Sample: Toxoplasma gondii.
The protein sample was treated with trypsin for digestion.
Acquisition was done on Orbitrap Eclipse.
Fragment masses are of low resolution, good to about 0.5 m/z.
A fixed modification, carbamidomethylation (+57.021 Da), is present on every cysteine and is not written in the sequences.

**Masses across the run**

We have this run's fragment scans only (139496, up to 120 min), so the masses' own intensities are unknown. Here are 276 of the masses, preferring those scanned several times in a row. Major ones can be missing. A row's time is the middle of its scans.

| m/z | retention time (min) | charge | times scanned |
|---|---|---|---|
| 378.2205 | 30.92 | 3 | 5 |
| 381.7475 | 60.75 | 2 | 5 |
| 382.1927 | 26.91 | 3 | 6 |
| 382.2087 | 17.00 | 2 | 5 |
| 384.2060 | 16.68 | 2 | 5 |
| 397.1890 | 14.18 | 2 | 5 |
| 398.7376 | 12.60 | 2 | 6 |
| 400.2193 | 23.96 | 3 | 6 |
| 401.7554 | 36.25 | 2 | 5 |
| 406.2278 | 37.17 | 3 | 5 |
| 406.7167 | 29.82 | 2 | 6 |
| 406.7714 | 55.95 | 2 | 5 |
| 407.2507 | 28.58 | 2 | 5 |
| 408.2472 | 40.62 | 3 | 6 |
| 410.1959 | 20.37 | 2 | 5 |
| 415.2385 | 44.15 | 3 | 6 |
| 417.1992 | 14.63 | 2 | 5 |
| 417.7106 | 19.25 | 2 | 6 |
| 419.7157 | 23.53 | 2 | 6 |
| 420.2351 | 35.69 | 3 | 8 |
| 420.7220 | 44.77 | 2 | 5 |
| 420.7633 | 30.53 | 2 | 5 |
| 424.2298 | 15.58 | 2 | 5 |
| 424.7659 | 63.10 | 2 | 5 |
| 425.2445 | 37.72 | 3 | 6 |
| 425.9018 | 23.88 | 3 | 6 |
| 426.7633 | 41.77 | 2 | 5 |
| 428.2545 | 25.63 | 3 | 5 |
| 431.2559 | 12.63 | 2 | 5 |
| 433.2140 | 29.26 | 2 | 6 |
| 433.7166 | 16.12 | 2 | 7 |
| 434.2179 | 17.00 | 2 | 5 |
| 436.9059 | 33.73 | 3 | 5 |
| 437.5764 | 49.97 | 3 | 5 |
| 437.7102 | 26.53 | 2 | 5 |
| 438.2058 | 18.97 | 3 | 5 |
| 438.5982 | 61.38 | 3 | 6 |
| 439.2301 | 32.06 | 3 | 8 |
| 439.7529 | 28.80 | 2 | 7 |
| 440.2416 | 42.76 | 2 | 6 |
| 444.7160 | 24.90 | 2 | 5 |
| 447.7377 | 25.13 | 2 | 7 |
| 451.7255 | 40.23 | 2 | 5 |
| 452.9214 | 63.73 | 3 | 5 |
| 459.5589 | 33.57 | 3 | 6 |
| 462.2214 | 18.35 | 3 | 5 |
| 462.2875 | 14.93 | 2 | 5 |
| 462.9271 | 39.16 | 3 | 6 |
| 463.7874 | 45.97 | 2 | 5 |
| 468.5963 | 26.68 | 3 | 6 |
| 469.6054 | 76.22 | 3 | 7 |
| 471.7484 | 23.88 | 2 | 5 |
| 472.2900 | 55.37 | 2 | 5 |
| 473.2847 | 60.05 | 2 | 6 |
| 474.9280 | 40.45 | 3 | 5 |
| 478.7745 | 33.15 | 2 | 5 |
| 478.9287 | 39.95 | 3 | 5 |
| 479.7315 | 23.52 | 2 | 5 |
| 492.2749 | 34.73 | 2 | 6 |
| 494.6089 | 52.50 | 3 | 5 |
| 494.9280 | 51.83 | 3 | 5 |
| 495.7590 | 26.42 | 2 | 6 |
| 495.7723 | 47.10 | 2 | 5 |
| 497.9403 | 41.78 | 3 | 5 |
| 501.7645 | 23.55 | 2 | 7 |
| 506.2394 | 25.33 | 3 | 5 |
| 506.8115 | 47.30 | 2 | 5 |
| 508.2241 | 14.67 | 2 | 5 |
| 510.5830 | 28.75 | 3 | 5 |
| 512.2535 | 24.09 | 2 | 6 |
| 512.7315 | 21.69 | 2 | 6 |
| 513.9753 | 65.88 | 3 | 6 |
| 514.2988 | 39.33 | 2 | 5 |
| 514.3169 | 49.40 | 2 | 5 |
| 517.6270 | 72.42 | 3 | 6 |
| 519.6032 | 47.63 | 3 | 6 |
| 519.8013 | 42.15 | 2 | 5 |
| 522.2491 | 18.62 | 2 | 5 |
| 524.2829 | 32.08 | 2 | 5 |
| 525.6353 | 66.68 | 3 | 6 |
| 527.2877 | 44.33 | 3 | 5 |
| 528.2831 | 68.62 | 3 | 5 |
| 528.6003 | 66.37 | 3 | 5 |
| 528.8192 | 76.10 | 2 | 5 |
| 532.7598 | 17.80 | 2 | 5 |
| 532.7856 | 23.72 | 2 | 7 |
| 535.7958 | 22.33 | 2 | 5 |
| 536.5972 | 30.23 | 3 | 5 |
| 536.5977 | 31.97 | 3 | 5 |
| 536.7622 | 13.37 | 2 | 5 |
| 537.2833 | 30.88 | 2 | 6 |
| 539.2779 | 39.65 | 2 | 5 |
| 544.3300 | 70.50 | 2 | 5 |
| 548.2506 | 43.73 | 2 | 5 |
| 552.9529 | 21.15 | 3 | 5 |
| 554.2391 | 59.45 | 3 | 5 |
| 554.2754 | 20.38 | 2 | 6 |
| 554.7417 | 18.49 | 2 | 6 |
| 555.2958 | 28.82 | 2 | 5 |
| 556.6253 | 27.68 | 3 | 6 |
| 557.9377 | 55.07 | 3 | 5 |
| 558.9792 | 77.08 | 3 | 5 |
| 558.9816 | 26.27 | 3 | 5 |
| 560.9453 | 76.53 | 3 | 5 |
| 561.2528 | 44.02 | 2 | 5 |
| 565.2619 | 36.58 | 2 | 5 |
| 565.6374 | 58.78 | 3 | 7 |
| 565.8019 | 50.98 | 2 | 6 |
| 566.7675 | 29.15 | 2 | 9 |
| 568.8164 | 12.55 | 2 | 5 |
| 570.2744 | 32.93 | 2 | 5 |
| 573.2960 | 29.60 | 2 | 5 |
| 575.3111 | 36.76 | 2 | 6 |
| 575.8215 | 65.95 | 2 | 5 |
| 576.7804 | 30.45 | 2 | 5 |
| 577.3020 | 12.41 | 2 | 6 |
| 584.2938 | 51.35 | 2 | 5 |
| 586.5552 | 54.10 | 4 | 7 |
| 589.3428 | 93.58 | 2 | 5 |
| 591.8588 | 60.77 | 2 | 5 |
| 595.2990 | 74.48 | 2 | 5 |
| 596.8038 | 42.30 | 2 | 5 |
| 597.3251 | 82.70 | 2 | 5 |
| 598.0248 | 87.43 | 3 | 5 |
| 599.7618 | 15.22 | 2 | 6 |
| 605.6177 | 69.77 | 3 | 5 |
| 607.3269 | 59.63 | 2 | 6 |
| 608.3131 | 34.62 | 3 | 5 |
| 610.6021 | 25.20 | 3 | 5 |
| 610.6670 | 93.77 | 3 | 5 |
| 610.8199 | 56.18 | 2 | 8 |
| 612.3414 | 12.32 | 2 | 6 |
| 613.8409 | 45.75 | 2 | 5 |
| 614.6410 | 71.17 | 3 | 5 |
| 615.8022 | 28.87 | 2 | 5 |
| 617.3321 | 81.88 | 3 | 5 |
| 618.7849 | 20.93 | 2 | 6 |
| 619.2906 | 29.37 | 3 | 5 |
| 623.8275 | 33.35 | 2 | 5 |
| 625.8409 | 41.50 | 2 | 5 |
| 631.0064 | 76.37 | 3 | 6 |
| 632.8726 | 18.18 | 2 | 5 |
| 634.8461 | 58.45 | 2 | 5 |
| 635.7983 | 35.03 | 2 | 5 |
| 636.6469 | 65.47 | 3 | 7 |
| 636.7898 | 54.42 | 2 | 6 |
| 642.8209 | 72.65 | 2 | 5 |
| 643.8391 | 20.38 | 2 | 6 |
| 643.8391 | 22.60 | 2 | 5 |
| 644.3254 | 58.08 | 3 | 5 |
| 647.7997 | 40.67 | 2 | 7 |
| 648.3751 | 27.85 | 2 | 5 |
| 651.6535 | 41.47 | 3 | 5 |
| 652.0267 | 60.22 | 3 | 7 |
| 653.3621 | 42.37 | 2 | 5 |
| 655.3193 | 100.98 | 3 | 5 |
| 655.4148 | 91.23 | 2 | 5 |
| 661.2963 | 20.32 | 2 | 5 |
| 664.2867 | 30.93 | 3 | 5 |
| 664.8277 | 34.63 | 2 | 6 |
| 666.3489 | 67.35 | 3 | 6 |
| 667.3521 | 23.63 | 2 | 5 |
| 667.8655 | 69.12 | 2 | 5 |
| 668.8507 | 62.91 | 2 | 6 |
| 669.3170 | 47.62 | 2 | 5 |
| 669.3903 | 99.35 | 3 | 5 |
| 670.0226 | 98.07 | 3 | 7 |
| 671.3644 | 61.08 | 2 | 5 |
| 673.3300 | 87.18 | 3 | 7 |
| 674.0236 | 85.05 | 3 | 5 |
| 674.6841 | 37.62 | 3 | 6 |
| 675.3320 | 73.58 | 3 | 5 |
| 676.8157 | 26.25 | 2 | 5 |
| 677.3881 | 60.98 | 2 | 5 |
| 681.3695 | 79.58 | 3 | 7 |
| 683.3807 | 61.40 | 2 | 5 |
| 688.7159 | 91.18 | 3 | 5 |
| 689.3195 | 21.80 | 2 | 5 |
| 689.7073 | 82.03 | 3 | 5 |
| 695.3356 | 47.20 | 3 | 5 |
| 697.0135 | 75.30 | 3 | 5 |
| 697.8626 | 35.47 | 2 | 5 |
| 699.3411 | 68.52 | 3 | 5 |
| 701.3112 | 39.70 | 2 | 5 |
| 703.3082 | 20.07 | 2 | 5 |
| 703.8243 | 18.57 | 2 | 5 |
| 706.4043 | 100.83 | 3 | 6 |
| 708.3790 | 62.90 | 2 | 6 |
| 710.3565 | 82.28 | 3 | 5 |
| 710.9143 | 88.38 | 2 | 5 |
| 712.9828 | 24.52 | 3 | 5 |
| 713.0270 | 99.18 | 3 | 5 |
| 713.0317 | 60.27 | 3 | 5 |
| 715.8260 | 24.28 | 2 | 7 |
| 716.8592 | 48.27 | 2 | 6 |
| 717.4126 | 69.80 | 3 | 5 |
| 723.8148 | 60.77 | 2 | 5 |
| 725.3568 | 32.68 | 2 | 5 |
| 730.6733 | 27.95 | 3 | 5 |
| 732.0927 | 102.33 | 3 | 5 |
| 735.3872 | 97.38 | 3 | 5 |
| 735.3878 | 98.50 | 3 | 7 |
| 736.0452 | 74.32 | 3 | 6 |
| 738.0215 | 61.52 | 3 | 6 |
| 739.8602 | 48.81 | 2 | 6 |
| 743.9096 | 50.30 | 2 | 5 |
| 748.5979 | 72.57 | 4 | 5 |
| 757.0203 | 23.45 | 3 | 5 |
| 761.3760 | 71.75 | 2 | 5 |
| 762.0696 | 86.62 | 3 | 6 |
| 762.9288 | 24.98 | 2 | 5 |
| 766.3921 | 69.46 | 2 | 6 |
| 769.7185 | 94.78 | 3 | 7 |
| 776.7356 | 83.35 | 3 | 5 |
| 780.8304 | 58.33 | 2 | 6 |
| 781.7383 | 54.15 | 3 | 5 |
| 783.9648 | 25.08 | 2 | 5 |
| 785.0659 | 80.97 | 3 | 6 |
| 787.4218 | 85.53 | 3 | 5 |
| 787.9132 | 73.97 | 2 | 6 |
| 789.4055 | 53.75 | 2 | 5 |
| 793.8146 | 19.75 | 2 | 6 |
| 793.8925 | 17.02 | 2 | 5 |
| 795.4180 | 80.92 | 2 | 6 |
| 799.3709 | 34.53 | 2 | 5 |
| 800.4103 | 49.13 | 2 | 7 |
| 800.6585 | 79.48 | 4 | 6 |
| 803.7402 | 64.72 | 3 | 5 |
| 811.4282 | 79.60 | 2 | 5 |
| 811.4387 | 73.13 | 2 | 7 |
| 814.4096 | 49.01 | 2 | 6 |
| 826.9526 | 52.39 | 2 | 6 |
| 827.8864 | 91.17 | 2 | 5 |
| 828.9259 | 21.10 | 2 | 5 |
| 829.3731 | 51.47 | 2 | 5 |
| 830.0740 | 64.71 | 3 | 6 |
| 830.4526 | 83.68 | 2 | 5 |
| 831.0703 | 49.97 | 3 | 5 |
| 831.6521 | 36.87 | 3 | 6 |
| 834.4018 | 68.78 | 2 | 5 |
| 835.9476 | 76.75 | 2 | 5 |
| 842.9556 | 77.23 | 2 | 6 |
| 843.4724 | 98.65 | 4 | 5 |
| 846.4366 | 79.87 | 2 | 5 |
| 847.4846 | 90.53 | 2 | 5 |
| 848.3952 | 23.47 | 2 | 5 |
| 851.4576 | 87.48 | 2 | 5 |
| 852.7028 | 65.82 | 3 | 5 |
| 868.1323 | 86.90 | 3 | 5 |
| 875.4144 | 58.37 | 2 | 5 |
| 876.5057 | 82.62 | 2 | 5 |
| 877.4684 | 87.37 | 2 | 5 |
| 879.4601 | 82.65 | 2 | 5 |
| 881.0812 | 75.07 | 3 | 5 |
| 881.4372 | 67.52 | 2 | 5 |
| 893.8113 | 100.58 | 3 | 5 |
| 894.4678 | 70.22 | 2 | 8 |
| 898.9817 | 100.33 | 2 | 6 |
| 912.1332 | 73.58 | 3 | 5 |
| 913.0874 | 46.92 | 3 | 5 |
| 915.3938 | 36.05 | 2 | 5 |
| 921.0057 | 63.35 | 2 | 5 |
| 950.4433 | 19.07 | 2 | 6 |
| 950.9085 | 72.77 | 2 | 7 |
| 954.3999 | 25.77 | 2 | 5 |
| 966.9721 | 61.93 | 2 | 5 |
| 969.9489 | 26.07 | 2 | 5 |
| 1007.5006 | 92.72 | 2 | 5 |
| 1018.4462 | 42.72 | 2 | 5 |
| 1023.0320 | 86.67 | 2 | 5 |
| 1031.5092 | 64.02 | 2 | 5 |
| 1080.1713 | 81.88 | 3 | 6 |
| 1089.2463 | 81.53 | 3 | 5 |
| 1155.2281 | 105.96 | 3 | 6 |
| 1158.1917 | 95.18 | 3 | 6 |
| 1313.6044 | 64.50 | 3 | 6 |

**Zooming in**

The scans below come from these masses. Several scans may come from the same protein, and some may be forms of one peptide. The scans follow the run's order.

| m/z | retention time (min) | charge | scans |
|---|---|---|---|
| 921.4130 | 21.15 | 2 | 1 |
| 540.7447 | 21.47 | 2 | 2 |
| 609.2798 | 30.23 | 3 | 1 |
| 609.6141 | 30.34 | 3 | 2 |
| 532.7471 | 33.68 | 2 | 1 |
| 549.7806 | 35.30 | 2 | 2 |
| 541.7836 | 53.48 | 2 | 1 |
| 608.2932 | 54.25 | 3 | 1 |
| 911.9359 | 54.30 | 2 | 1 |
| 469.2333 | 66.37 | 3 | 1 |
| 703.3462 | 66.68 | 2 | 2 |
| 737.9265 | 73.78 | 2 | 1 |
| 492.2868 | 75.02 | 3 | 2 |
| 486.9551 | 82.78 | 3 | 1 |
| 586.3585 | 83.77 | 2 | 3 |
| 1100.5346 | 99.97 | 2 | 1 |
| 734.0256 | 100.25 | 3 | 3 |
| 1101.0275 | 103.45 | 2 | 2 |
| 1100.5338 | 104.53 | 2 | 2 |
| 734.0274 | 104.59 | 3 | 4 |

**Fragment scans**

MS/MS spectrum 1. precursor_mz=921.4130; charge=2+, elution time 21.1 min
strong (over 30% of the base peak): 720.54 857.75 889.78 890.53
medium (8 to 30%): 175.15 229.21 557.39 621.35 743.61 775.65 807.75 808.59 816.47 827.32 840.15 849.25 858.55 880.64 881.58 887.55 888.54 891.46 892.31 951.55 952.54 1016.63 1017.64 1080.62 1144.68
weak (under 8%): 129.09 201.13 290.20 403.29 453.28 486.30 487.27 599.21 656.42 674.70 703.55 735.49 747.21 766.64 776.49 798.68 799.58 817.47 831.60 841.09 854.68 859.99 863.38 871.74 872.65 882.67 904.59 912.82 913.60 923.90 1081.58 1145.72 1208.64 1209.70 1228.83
Suggested sequence: VEGSNM(ox)KEACVAM(ox)LDR
Estimated confidence: 99%
Protein: Myosin H (TGME49_243250, A0A125YQD4)
Ion assignments: 175.15 -> y_1 | 201.13 -> a_2 | 229.21 -> b_2 | 290.20 -> y_2 | 403.29 -> y_3 | 487.27 -> b_5 | 621.35 -> y_5 | 720.54 -> y_6 | 735.49 -> y_12++ | 807.75 -> y_14++ | 880.64 -> y_7 | 881.58 -> y_7 13C | 951.55 -> y_8 | 952.54 -> y_8 13C | 1080.62 -> y_9 | 1081.58 -> y_9 13C | 1208.64 -> y_10 | 1209.70 -> y_10 13C

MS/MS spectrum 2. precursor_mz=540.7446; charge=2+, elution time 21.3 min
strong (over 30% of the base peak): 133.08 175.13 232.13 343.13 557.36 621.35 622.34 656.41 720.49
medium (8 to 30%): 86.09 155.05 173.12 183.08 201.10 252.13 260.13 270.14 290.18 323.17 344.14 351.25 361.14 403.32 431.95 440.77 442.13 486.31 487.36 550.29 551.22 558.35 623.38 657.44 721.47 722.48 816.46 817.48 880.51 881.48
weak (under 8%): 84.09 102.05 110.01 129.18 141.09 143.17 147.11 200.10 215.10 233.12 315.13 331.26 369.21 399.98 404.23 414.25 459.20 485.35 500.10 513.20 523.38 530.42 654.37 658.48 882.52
Against scan 1, the neutral mass is about 761.34 Da lighter. Recurring here: scan 1's y_1, y_2, y_3, y_5, y_6 and y_7.
Suggested sequence: EACVAM(ox)LDR
Estimated confidence: 99%
Protein: Myosin H (TGME49_243250, A0A125YQD4)
Ion assignments: 86.09 -> immonium L/I | 102.05 -> a_1 | 173.12 -> a_2 | 175.13 -> y_1 | 183.08 -> b_2-H2O | 201.10 -> b_2 | 290.18 -> y_2 | 343.13 -> b_3-H2O | 361.14 -> b_3 | 403.32 -> y_3 | 404.23 -> y_3 13C | 440.77 -> y_7++ | 442.13 -> b_4-H2O | 513.20 -> b_5-H2O | 550.29 -> y_4 | 551.22 -> y_4 13C | 621.35 -> y_5 | 622.34 -> y_5 13C | 720.49 -> y_6 | 721.47 -> y_6 13C | 880.51 -> y_7 | 881.48 -> y_7 13C

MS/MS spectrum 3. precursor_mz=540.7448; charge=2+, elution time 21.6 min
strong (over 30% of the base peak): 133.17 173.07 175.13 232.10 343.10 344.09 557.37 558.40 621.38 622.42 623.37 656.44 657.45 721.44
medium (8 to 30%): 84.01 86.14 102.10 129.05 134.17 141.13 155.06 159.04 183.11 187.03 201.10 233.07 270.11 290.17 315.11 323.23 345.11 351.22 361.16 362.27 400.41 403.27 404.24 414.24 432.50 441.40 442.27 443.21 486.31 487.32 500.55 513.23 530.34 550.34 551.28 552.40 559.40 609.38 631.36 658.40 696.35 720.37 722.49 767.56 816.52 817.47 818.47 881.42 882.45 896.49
The same precursor as scan 2 and at about the same time. Recurring here: scan 2's b_2, b_3, y_1, y_2, y_3, y_4, y_5 and y_6.
Suggested sequence: EACVAM(ox)LDR
Estimated confidence: 99%
Protein: Myosin H (TGME49_243250, A0A125YQD4)
Ion assignments: 86.14 -> immonium L/I | 102.10 -> a_1 | 173.07 -> a_2 | 175.13 -> y_1 | 183.11 -> b_2-H2O | 201.10 -> b_2 | 290.17 -> y_2 | 343.10 -> b_3-H2O | 361.16 -> b_3 | 403.27 -> y_3 | 513.23 -> b_5-H2O | 550.34 -> y_4 | 621.38 -> y_5 | 720.37 -> y_6

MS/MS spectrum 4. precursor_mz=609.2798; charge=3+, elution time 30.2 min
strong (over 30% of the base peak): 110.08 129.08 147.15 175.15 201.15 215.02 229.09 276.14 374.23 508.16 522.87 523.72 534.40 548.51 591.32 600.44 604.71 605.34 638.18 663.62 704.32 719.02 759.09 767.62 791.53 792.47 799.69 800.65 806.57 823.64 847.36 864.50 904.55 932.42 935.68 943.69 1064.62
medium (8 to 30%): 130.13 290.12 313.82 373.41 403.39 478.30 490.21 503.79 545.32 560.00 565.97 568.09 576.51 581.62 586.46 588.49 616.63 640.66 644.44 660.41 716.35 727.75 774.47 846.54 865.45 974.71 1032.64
Compared with scan 1, this peptide measures about 15.99 Da lighter. The peaks in common include that scan's b_2, y_1, y_2 and y_3. Moved by the same mass: scan 1's y_5 to 605.34, y_6 to 704.32, y_7 to 864.50, y_8 to 935.68, y_9 to 1064.62.
Suggested sequence: VEGSNM(ox)KEACVAMLDR
Estimated confidence: 99%
Protein: Myosin H (TGME49_243250, A0A125YQD4)
Ion assignments: 175.15 -> y_1 | 201.15 -> a_2 | 229.09 -> b_2 | 290.12 -> y_2 | 373.41 -> b_4 | 403.39 -> y_3 | 534.40 -> y_4 | 576.51 -> y_15+++ | 605.34 -> y_5 | 704.32 -> y_6 | 727.75 -> y_12++ | 799.69 -> y_14++ | 846.54 -> y_7-H2O | 864.50 -> y_7 | 865.45 -> y_7 13C | 935.68 -> y_8 | 1064.62 -> y_9

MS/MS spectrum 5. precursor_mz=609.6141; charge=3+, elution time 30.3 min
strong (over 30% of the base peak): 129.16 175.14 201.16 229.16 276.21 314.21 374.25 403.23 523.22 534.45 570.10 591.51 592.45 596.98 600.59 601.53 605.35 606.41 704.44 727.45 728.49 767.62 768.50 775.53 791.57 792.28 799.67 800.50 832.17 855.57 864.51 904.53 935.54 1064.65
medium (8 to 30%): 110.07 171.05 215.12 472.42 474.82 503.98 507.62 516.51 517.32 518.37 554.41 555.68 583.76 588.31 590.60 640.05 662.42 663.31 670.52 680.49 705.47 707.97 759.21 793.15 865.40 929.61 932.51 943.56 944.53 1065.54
Suggested sequence: VEGSNM(ox)KEACVAMLDR selected as M+1
Estimated confidence: 99%
Protein: Myosin H (TGME49_243250, A0A125YQD4)
Ion assignments: 175.14 -> y_1 | 201.16 -> a_2 | 229.16 -> b_2 | 403.23 -> y_3 | 517.32 -> y_4-NH3 | 534.45 -> y_4 | 596.98 -> y_10++ | 605.35 -> y_5 | 606.41 -> y_5 13C | 670.52 -> y_11++ | 704.44 -> y_6 | 727.45 -> y_12++ | 799.67 -> y_14++ | 864.51 -> y_7 | 865.40 -> y_7 13C | 935.54 -> y_8 | 1064.65 -> y_9 | 1065.54 -> y_9 13C

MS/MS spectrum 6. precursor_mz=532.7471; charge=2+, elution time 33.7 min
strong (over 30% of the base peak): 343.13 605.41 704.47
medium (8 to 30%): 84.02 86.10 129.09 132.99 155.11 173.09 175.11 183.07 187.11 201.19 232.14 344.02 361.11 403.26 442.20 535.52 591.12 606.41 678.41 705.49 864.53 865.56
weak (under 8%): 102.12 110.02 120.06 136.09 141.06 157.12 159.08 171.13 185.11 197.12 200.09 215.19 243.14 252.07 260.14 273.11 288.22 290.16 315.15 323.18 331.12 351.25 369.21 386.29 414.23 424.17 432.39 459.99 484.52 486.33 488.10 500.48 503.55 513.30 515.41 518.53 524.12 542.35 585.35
Relative to scan 2, the neutral mass is about 15.99 Da lighter. The peaks in common include that scan's b_2, b_3, y_1, y_2 and y_3. Shifted by that mass: scan 2's y_5 to 605.41, y_6 to 704.47, y_7 to 864.53.
Suggested sequence: EACVAMLDR
Estimated confidence: 98%
Protein: Myosin H (TGME49_243250, A0A125YQD4)
Ion assignments: 86.10 -> immonium L/I | 102.12 -> a_1 | 157.12 -> y_1-H2O | 173.09 -> a_2 | 175.11 -> y_1 | 183.07 -> b_2-H2O | 201.19 -> b_2 | 273.11 -> y_2-NH3 | 290.16 -> y_2 | 343.13 -> b_3-H2O | 361.11 -> b_3 | 386.29 -> y_3-NH3 | 403.26 -> y_3 | 442.20 -> b_4-H2O | 513.30 -> b_5-H2O | 605.41 -> y_5 | 606.41 -> y_5 13C | 704.47 -> y_6 | 705.49 -> y_6 13C | 864.53 -> y_7 | 865.56 -> y_7 13C

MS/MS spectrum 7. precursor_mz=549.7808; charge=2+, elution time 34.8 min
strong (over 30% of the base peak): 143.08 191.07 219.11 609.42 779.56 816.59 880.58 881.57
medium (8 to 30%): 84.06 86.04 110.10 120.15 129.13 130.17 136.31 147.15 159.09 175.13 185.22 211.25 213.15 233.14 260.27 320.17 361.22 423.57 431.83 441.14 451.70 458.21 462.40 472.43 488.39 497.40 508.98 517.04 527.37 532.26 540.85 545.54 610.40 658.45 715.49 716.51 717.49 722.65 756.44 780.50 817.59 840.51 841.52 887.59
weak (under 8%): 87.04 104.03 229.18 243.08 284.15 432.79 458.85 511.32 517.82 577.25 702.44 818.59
Suggested sequence: SMTGLM(ox)TTLK
Estimated confidence: 99%
Protein: Myosin H (TGME49_243250, A0A125YQD4)
Ion assignments: 86.04 -> immonium L/I | 104.03 -> immonium M | 129.13 -> y_1-H2O | 147.15 -> y_1 | 191.07 -> a_2 | 219.11 -> b_2 | 260.27 -> y_2 | 320.17 -> b_3 | 361.22 -> y_3 | 462.40 -> y_4 | 540.85 -> precursor-H2O++ | 609.42 -> y_5 | 610.40 -> y_5 13C | 779.56 -> y_7 | 780.50 -> y_7 13C | 880.58 -> y_8 | 881.57 -> y_8 13C

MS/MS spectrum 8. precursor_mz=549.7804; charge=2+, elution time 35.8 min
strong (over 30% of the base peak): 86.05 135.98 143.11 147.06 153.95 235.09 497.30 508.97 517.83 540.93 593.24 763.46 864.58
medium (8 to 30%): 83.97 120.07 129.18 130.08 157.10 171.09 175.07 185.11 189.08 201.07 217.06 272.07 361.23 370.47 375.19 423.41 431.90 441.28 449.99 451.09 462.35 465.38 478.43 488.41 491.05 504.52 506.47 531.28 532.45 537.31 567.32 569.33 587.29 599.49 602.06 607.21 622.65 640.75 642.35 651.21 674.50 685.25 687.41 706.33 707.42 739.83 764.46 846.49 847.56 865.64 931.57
The same precursor as scan 7. A modification may sit on another residue here, which would move the fragments between the two sites. The peaks in common include scan 7's y_1, y_3 and y_4.
Suggested sequence: SM(ox)TGLMTTLK
Estimated confidence: 99%
Protein: Myosin H (TGME49_243250, A0A125YQD4)
Ion assignments: 86.05 -> immonium L/I | 129.18 -> y_1-H2O | 147.06 -> y_1 | 217.06 -> b_2-H2O | 235.09 -> b_2 | 361.23 -> y_3 | 375.19 -> b_4-H2O | 462.35 -> y_4 | 506.47 -> y_9++ | 540.93 -> precursor-H2O++ | 593.24 -> y_5 | 706.33 -> y_6 | 763.46 -> y_7 | 764.46 -> y_7 13C | 846.49 -> y_8-H2O | 864.58 -> y_8 | 865.64 -> y_8 13C

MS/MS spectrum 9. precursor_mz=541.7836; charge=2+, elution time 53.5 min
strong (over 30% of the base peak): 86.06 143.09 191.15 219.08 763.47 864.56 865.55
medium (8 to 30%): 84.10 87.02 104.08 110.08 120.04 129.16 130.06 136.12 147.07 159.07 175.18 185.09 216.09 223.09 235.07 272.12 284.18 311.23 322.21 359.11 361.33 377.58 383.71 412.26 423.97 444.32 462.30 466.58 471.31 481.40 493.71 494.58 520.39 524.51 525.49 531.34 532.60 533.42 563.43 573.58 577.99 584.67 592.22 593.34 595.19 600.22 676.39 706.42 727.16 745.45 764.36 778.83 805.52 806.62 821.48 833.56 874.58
Relative to scan 8, the neutral mass is about 15.99 Da lighter. The peaks in common include that scan's y_1, y_3, y_4, y_5, y_6, y_7 and y_8. Moved by the same mass: that scan's b_2 to 219.08.
Suggested sequence: SMTGLMTTLK
Estimated confidence: 99%
Protein: Myosin H (TGME49_243250, A0A125YQD4)
Ion assignments: 86.06 -> immonium L/I | 104.08 -> immonium M | 129.16 -> y_1-H2O | 147.07 -> y_1 | 191.15 -> a_2 | 219.08 -> b_2 | 359.11 -> b_4-H2O | 361.33 -> y_3 | 444.32 -> y_4-H2O | 462.30 -> y_4 | 593.34 -> y_5 | 706.42 -> y_6 | 745.45 -> y_7-H2O | 763.47 -> y_7 | 764.36 -> y_7 13C | 864.56 -> y_8 | 865.55 -> y_8 13C

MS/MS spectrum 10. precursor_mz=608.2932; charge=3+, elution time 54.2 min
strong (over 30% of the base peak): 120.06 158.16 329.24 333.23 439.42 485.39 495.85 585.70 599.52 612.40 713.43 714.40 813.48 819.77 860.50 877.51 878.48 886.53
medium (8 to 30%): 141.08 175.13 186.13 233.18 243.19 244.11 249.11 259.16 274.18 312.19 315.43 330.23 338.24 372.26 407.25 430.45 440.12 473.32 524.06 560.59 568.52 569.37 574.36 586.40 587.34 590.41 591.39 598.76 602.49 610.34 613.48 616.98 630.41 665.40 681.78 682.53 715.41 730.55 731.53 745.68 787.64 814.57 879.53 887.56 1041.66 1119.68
Suggested sequence: NAFEEIEIPDTKNM(ox)R
Estimated confidence: 99%
Protein: Myosin H (TGME49_243250, A0A125YQD4)
Ion assignments: 120.06 -> immonium F | 158.16 -> a_2 | 175.13 -> y_1 | 186.13 -> b_2 | 333.23 -> b_3 | 430.45 -> y_7-H2O++ | 439.42 -> y_7++ | 495.85 -> y_8++ | 560.59 -> y_9++ | 602.49 -> precursor-H2O+++ | 616.98 -> y_10++ | 630.41 -> b_11++ | 665.40 -> y_5 | 819.77 -> y_13++ | 877.51 -> y_7 | 878.48 -> y_7 13C | 1119.68 -> y_9

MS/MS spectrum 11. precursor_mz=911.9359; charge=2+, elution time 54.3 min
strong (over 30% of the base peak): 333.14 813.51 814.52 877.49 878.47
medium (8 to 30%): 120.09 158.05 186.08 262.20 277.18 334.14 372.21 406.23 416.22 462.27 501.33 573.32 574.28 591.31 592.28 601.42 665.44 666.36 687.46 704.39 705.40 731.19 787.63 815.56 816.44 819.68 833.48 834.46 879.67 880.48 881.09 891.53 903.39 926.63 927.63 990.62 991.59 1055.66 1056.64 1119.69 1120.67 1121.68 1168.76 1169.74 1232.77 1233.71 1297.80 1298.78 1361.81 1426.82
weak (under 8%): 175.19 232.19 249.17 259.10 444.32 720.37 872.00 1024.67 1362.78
The same neutral mass as scan 10, at another charge and at about the same time. The peaks in common include that scan's b_2, b_3, y_1, y_5, y_7, y_9 and y_13++.
Suggested sequence: NAFEEIEIPDTKNM(ox)R
Estimated confidence: 99%
Protein: Myosin H (TGME49_243250, A0A125YQD4)
Ion assignments: 120.09 -> immonium F | 175.19 -> y_1 | 186.08 -> b_2 | 333.14 -> b_3 | 444.32 -> b_4-H2O | 462.27 -> b_4 | 573.32 -> b_5-H2O | 574.28 -> b_5-NH3 | 591.31 -> b_5 | 592.28 -> b_5 13C | 665.44 -> y_5 | 666.36 -> y_5 13C | 687.46 -> b_6-NH3 | 704.39 -> b_6 | 705.40 -> b_6 13C | 819.68 -> y_13++ | 833.48 -> b_7 | 834.46 -> b_7 13C | 877.49 -> y_7 | 878.47 -> y_7 13C | 990.62 -> y_8 | 991.59 -> y_8 13C | 1119.69 -> y_9 | 1120.67 -> y_9 13C | 1232.77 -> y_10 | 1233.71 -> y_10 13C | 1361.81 -> y_11 | 1362.78 -> y_11 13C

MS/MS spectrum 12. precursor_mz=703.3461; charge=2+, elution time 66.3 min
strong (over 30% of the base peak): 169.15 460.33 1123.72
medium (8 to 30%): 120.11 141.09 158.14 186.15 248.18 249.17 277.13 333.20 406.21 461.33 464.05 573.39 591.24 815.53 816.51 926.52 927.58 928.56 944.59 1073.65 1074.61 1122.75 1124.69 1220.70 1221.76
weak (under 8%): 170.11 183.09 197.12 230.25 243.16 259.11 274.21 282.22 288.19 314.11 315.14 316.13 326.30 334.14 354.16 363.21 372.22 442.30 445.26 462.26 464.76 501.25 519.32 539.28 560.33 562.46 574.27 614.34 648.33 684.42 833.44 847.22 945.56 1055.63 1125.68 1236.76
Compared with scan 11, this peptide measures about 417.18 Da lighter. Shared peaks include scan 11's b_2, b_3, b_4, b_5 and b_7. Shifted by that mass: that scan's y_5 to 248.18 (y_2 here), y_7 to 460.33 (y_4 here), y_8 to 573.39 (y_5 here), y_10 to 815.53 (y_7 here), y_11 to 944.59 (y_8 here).
Suggested sequence: NAFEEIEIPDTK
Estimated confidence: 99%
Protein: Myosin H (TGME49_243250, A0A125YQD4)
Ion assignments: 120.11 -> immonium F | 158.14 -> a_2 | 169.15 -> b_2-NH3 | 186.15 -> b_2 | 230.25 -> y_2-H2O | 248.18 -> y_2 | 316.13 -> b_3-NH3 | 333.20 -> b_3 | 363.21 -> y_3 | 442.30 -> y_4-H2O | 445.26 -> b_4-NH3 | 460.33 -> y_4 | 461.33 -> y_4 13C | 462.26 -> b_4 | 464.05 -> y_8-H2O++ | 573.39 -> y_5 | 591.24 -> b_5 | 684.42 -> y_6-H2O | 815.53 -> y_7 | 816.51 -> y_7 13C | 833.44 -> b_7 | 926.52 -> y_8-H2O | 927.58 -> y_8-NH3 | 944.59 -> y_8 | 945.56 -> y_8 13C | 1055.63 -> y_9-H2O | 1073.65 -> y_9 | 1074.61 -> y_9 13C | 1220.70 -> y_10 | 1221.76 -> y_10 13C

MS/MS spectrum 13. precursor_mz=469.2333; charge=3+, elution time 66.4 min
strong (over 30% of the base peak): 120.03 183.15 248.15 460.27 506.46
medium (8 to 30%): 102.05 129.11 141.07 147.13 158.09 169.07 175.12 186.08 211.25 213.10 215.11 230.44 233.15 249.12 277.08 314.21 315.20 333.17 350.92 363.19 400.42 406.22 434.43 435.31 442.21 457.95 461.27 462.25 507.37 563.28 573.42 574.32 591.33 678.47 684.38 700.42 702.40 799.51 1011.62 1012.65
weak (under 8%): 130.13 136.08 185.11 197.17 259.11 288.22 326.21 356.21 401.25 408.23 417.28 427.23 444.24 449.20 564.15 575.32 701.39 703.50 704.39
Same neutral mass as scan 12, in a different charge state and at about the same time. Shared peaks include scan 12's b_2, b_3, b_5, y_2, y_3, y_4 and y_5.
Suggested sequence: NAFEEIEIPDTK
Estimated confidence: 99%
Protein: Myosin H (TGME49_243250, A0A125YQD4)
Ion assignments: 120.03 -> immonium F | 129.11 -> y_1-H2O | 147.13 -> y_1 | 158.09 -> a_2 | 169.07 -> b_2-NH3 | 186.08 -> b_2 | 248.15 -> y_2 | 333.17 -> b_3 | 363.19 -> y_3 | 417.28 -> b_7++ | 442.21 -> y_4-H2O | 444.24 -> b_4-H2O | 460.27 -> y_4 | 461.27 -> y_4 13C | 563.28 -> a_5 | 573.42 -> y_5 | 591.33 -> b_5 | 684.38 -> y_6-H2O | 702.40 -> y_6 | 703.50 -> y_6 13C | 704.39 -> b_6

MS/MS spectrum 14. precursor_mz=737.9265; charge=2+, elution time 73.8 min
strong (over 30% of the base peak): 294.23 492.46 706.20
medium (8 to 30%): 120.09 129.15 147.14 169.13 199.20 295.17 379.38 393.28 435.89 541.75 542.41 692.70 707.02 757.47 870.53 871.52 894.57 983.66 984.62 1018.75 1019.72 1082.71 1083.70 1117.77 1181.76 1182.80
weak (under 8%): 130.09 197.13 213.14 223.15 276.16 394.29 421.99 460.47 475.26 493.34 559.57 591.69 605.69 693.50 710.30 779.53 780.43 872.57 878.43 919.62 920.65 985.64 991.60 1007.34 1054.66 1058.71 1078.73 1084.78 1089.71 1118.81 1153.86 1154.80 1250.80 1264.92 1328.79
Suggested sequence: M(ox)RLPNELLVVFK
Estimated confidence: 99%
Protein: Myosin H (TGME49_243250, A0A125YQD4)
Ion assignments: 129.15 -> y_1-H2O | 147.14 -> y_1 | 294.23 -> y_2 | 379.38 -> b_6++ | 393.28 -> y_3 | 435.89 -> b_7++ | 492.46 -> y_4 | 493.34 -> y_4 13C | 757.47 -> b_6 | 870.53 -> b_7 | 871.52 -> b_7 13C | 983.66 -> b_8 | 984.62 -> b_8 13C | 1054.66 -> a_9 | 1058.71 -> y_9 | 1082.71 -> b_9 | 1181.76 -> b_10 | 1182.80 -> b_10 13C | 1328.79 -> b_11

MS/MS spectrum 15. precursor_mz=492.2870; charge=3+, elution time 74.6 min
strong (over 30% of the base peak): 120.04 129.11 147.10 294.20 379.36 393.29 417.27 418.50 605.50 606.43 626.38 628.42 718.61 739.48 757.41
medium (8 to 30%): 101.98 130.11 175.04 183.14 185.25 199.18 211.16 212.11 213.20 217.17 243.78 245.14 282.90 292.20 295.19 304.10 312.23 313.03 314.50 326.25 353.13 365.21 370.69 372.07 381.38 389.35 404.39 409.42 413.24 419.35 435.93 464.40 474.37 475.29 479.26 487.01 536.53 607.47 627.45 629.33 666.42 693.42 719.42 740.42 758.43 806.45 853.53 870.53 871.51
The same neutral mass as scan 14, at another charge. The peaks in common include scan 14's b_6, b_6++, b_7, b_7++, y_1, y_2 and y_3.
Suggested sequence: M(ox)RLPNELLVVFK
Estimated confidence: 99%
Protein: Myosin H (TGME49_243250, A0A125YQD4)
Ion assignments: 129.11 -> y_1-H2O | 147.10 -> y_1 | 294.20 -> y_2 | 304.10 -> b_2 | 379.36 -> b_6++ | 389.35 -> a_3 | 393.29 -> y_3 | 417.27 -> b_3 | 435.93 -> b_7++ | 474.37 -> y_4-H2O | 475.29 -> y_4-NH3 | 605.50 -> y_5 | 606.43 -> y_5 13C | 628.42 -> b_5 | 629.33 -> b_5 13C | 718.61 -> y_6 | 719.42 -> y_6 13C | 757.41 -> b_6 | 758.43 -> b_6 13C | 870.53 -> b_7 | 871.51 -> b_7 13C

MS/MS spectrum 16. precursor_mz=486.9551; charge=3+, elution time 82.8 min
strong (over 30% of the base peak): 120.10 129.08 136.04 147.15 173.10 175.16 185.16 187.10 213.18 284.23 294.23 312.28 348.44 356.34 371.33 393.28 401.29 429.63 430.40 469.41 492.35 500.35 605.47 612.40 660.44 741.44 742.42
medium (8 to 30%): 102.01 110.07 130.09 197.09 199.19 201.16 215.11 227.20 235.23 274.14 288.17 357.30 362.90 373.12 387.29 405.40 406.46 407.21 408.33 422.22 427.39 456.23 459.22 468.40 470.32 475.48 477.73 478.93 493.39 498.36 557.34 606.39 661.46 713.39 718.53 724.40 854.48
Compared with scan 14, the neutral mass is about 15.99 Da lighter. Shared peaks include that scan's y_1, y_2, y_3 and y_4. Moved by the same mass, divided by the ion's charge: that scan's b_6 to 741.44, b_6++ to 371.33, b_7 to 854.48.
Suggested sequence: MRLPNELLVVFK
Estimated confidence: 99%
Protein: Myosin H (TGME49_243250, A0A125YQD4)
Ion assignments: 120.10 -> immonium F | 147.15 -> y_1 | 201.16 -> b_3++ | 288.17 -> b_2 | 294.23 -> y_2 | 371.33 -> b_6++ | 393.28 -> y_3 | 401.29 -> b_3 | 492.35 -> y_4 | 493.39 -> y_4 13C | 498.36 -> b_4 | 605.47 -> y_5 | 606.39 -> y_5 13C | 612.40 -> b_5 | 718.53 -> y_6 | 741.44 -> b_6 | 742.42 -> b_6 13C | 854.48 -> b_7

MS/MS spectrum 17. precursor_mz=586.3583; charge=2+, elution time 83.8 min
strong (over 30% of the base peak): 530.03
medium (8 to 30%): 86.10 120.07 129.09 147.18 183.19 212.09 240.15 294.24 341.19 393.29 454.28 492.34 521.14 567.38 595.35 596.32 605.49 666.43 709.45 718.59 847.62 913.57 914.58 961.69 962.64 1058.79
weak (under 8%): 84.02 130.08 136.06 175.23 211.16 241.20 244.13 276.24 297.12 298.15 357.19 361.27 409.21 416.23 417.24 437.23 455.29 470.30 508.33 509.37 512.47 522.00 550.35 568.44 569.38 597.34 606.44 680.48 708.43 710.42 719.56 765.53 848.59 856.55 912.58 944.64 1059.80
Against scan 16, the neutral mass is about 287.14 Da lighter. The peaks in common include scan 16's y_1, y_2, y_3, y_4, y_5 and y_6. Shifted by that mass: that scan's b_4 to 211.16 (b_2 here), b_6 to 454.28 (b_4 here), b_7 to 567.38 (b_5 here).
Suggested sequence: LPNELLVVFK
Estimated confidence: 99%
Protein: Myosin H (TGME49_243250, A0A125YQD4)
Ion assignments: 120.07 -> immonium F | 129.09 -> y_1-H2O | 147.18 -> y_1 | 183.19 -> a_2 | 211.16 -> b_2 | 276.24 -> y_2-H2O | 294.24 -> y_2 | 393.29 -> y_3 | 437.23 -> b_4-NH3 | 454.28 -> b_4 | 455.29 -> b_4 13C | 492.34 -> y_4 | 530.03 -> y_9++ | 550.35 -> b_5-NH3 | 567.38 -> b_5 | 605.49 -> y_5 | 606.44 -> y_5 13C | 680.48 -> b_6 | 718.59 -> y_6 | 719.56 -> y_6 13C | 847.62 -> y_7 | 848.59 -> y_7 13C | 944.64 -> y_8-NH3 | 961.69 -> y_8 | 962.64 -> y_8 13C | 1058.79 -> y_9 | 1059.80 -> y_9 13C

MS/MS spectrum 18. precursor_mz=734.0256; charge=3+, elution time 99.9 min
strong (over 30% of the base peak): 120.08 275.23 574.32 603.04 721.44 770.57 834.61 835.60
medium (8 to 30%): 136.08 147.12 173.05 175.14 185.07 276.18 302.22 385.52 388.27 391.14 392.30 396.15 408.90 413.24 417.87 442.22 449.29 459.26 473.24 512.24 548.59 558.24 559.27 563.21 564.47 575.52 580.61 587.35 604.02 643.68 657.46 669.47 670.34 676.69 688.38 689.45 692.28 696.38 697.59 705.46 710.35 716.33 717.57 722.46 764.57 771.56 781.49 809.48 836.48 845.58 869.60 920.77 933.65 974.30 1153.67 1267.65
Suggested sequence: ATFQDFVDDNNVLM(ox)SVLGAK
Estimated confidence: 99%
Protein: Myosin H (TGME49_243250, A0A125YQD4)
Ion assignments: 120.08 -> immonium F | 147.12 -> y_1 | 173.05 -> b_2 | 275.23 -> y_3 | 302.22 -> b_3-H2O | 388.27 -> y_4 | 417.87 -> y_8++ | 563.21 -> b_5 | 574.32 -> y_6 | 692.28 -> b_6-H2O | 696.38 -> y_13++ | 710.35 -> b_6 | 721.44 -> y_7 | 722.46 -> y_7 13C | 781.49 -> a_7 | 809.48 -> b_7 | 834.61 -> y_8 | 835.60 -> y_8 13C | 933.65 -> y_9 | 1153.67 -> b_10 | 1267.65 -> b_11

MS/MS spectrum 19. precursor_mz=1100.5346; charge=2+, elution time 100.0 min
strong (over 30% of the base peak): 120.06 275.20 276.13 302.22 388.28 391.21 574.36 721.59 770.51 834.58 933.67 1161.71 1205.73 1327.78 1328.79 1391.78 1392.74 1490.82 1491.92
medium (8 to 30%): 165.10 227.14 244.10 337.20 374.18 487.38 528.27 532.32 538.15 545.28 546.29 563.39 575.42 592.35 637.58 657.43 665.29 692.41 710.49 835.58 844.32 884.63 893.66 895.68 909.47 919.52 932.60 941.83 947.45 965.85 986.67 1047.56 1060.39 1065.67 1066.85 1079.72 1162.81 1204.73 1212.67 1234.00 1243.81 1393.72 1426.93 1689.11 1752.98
Same neutral mass as scan 18, in a different charge state and at about the same time. The peaks in common include that scan's b_5, b_6, y_3, y_4, y_6, y_7, y_8 and y_9.
Suggested sequence: ATFQDFVDDNNVLM(ox)SVLGAK
Estimated confidence: 99%
Protein: Myosin H (TGME49_243250, A0A125YQD4)
Ion assignments: 120.06 -> immonium F | 275.20 -> y_3 | 302.22 -> b_3-H2O | 388.28 -> y_4 | 487.38 -> y_5 | 545.28 -> b_5-H2O | 546.29 -> b_5-NH3 | 563.39 -> b_5 | 574.36 -> y_6 | 692.41 -> b_6-H2O | 710.49 -> b_6 | 721.59 -> y_7 | 834.58 -> y_8 | 835.58 -> y_8 13C | 933.67 -> y_9 | 1047.56 -> y_10 | 1161.71 -> y_11 | 1162.81 -> y_11 13C | 1391.78 -> y_13 | 1392.74 -> y_13 13C | 1490.82 -> y_14 | 1491.92 -> y_14 13C | 1752.98 -> y_16

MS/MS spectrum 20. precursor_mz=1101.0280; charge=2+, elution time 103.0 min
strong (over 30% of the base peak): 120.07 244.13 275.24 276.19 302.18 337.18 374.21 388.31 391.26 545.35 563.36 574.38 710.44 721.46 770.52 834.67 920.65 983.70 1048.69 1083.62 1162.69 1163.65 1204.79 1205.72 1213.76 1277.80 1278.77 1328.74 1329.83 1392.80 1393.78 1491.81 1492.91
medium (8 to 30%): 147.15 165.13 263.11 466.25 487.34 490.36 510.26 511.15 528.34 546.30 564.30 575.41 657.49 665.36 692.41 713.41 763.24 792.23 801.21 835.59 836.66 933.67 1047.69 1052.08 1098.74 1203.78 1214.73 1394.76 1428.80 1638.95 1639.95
Relative to scan 18, this peptide measures about 0.99 Da heavier. Recurring here: scan 18's b_6, y_1, y_3, y_4, y_6, y_7, y_8 and y_9.
Suggested sequence: ATFQDFVDDN(deam)NVLM(ox)SVLGAK
Estimated confidence: 50%
Runners-up: ATFQDFVDDNN(deam)VLM(ox)SVLGAK [45%]
Protein: Myosin H (TGME49_243250, A0A125YQD4)
Ion assignments, taking the likeliest candidate: 120.07 -> immonium F | 147.15 -> y_1 | 275.24 -> y_3 | 302.18 -> b_3-H2O | 388.31 -> y_4 | 487.34 -> y_5 | 545.35 -> b_5-H2O | 563.36 -> b_5 | 574.38 -> y_6 | 575.41 -> y_6 13C | 692.41 -> b_6-H2O | 710.44 -> b_6 | 721.46 -> y_7 | 834.67 -> y_8 | 835.59 -> y_8 13C | 933.67 -> y_9 | 1047.69 -> y_10 | 1162.69 -> y_11 | 1163.65 -> y_11 13C | 1277.80 -> y_12 | 1278.77 -> y_12 13C | 1392.80 -> y_13 | 1393.78 -> y_13 13C | 1491.81 -> y_14 | 1492.91 -> y_14 13C | 1638.95 -> y_15 | 1639.95 -> y_15 13C

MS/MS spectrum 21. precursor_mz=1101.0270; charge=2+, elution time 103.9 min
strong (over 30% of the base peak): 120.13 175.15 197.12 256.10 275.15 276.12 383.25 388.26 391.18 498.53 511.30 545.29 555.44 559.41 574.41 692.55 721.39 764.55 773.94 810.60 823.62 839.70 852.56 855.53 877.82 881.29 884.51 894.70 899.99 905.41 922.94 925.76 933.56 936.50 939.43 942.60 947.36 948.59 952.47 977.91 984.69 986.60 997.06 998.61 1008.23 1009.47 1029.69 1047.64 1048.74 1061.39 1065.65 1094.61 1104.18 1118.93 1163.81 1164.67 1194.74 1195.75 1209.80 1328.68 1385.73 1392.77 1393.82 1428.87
Suggested sequence: ATFQDFVDDN(deam)NVLM(ox)SVLGAK
Estimated confidence: 40%
Runners-up: ATFQDFVDDNN(deam)VLM(ox)SVLGAK [35%]
Protein: Myosin H (TGME49_243250, A0A125YQD4), if the peptide is right
Ion assignments, taking the likeliest candidate: 120.13 -> immonium F | 275.15 -> y_3 | 388.26 -> y_4 | 545.29 -> b_5-H2O | 574.41 -> y_6 | 721.39 -> y_7 | 933.56 -> y_9 | 1047.64 -> y_10 | 1065.65 -> y_19++ | 1392.77 -> y_13 | 1393.82 -> y_13 13C

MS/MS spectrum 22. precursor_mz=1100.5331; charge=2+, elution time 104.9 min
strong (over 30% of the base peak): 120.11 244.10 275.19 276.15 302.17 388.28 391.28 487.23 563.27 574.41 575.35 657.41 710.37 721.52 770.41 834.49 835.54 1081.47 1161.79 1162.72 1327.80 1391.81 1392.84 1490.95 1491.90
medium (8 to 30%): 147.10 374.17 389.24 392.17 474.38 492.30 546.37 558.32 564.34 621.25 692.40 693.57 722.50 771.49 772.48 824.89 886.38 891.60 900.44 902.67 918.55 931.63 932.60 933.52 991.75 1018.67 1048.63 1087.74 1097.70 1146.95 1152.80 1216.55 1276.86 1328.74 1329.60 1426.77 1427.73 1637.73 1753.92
The same precursor as scan 19, but 5 min later. Shared peaks include that scan's y_4, y_5, y_6, y_7, y_8, y_11, y_13 and y_14.
Suggested sequence: ATFQDFVDDNNVLM(ox)SVLGAK
Estimated confidence: 99%
Protein: Myosin H (TGME49_243250, A0A125YQD4)
Ion assignments: 120.11 -> immonium F | 147.10 -> y_1 | 275.19 -> y_3 | 302.17 -> b_3-H2O | 388.28 -> y_4 | 389.24 -> y_4 13C | 487.23 -> y_5 | 546.37 -> b_5-NH3 | 563.27 -> b_5 | 574.41 -> y_6 | 692.40 -> b_6-H2O | 710.37 -> b_6 | 721.52 -> y_7 | 722.50 -> y_7 13C | 834.49 -> y_8 | 835.54 -> y_8 13C | 1161.79 -> y_11 | 1276.86 -> y_12 | 1391.81 -> y_13 | 1392.84 -> y_13 13C | 1490.95 -> y_14 | 1491.90 -> y_14 13C | 1637.73 -> y_15

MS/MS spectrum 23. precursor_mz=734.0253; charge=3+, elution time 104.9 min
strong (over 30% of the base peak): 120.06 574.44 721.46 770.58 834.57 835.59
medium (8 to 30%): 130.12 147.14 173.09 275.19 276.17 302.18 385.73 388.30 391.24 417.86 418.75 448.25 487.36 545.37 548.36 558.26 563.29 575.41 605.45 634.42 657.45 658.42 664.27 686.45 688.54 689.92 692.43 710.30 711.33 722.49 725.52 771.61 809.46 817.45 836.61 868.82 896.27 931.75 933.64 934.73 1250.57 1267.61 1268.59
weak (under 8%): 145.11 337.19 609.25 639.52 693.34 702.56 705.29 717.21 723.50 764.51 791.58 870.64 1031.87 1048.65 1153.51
The same neutral mass as scan 19, in a different charge state, but 5 min later. Shared peaks include scan 19's b_6, y_3, y_4, y_5, y_6, y_7, y_8 and y_9.
Suggested sequence: ATFQDFVDDNNVLM(ox)SVLGAK
Estimated confidence: 99%
Protein: Myosin H (TGME49_243250, A0A125YQD4)
Ion assignments: 120.06 -> immonium F | 130.12 -> y_1-NH3 | 145.11 -> a_2 | 147.14 -> y_1 | 173.09 -> b_2 | 275.19 -> y_3 | 302.18 -> b_3-H2O | 388.30 -> y_4 | 417.86 -> y_8++ | 448.25 -> b_4 | 487.36 -> y_5 | 545.37 -> b_5-H2O | 563.29 -> b_5 | 574.44 -> y_6 | 575.41 -> y_6 13C | 634.42 -> b_11++ | 692.43 -> b_6-H2O | 710.30 -> b_6 | 711.33 -> b_6 13C | 721.46 -> y_7 | 722.49 -> y_7 13C | 791.58 -> b_7-H2O | 809.46 -> b_7 | 834.57 -> y_8 | 835.59 -> y_8 13C | 933.64 -> y_9 | 934.73 -> y_9 13C | 1153.51 -> b_10 | 1250.57 -> b_11-NH3 | 1267.61 -> b_11

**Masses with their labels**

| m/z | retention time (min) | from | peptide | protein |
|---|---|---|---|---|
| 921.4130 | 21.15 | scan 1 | VEGSNM(ox)KEACVAM(ox)LDR | Myosin H (A0A125YQD4) |
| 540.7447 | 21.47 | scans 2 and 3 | EACVAM(ox)LDR | Myosin H (A0A125YQD4) |
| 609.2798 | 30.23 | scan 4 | VEGSNM(ox)KEACVAMLDR | Myosin H (A0A125YQD4) |
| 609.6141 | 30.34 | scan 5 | VEGSNM(ox)KEACVAMLDR selected as M+1 | Myosin H (A0A125YQD4) |
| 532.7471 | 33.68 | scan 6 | EACVAMLDR | Myosin H (A0A125YQD4) |
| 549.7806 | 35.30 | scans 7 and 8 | SM(ox)TGLMTTLK | Myosin H (A0A125YQD4) |
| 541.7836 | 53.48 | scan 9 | SMTGLMTTLK | Myosin H (A0A125YQD4) |
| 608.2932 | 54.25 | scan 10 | NAFEEIEIPDTKNM(ox)R | Myosin H (A0A125YQD4) |
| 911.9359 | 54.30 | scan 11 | NAFEEIEIPDTKNM(ox)R | Myosin H (A0A125YQD4) |
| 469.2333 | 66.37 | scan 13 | NAFEEIEIPDTK | Myosin H (A0A125YQD4) |
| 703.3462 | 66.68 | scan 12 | NAFEEIEIPDTK | Myosin H (A0A125YQD4) |
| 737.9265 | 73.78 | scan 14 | M(ox)RLPNELLVVFK | Myosin H (A0A125YQD4) |
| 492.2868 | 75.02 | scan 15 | M(ox)RLPNELLVVFK | Myosin H (A0A125YQD4) |
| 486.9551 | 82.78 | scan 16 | MRLPNELLVVFK | Myosin H (A0A125YQD4) |
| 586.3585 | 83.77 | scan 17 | LPNELLVVFK | Myosin H (A0A125YQD4) |
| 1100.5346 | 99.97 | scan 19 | ATFQDFVDDNNVLM(ox)SVLGAK | Myosin H (A0A125YQD4) |
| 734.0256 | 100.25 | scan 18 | ATFQDFVDDNNVLM(ox)SVLGAK | Myosin H (A0A125YQD4) |
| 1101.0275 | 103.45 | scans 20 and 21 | ATFQDFVDDN(deam)NVLM(ox)SVLGAK (site uncertain) | Myosin H (A0A125YQD4) |
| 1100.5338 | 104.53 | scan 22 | ATFQDFVDDNNVLM(ox)SVLGAK | Myosin H (A0A125YQD4) |
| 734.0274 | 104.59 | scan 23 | ATFQDFVDDNNVLM(ox)SVLGAK | Myosin H (A0A125YQD4) |

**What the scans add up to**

- Scans 1, 2, 3, 4, 5, 6, 7, 8, 9, 10, 11, 12, 13, 14, 15, 16, 17, 18, 19, 20, 22 and 23: 8 peptides of Myosin H (TGME49_243250, A0A125YQD4). These scans cover residues 591-602, 611-625, 636-645 and 695-730 of its 1513 residues. Scan 21 may belong here too.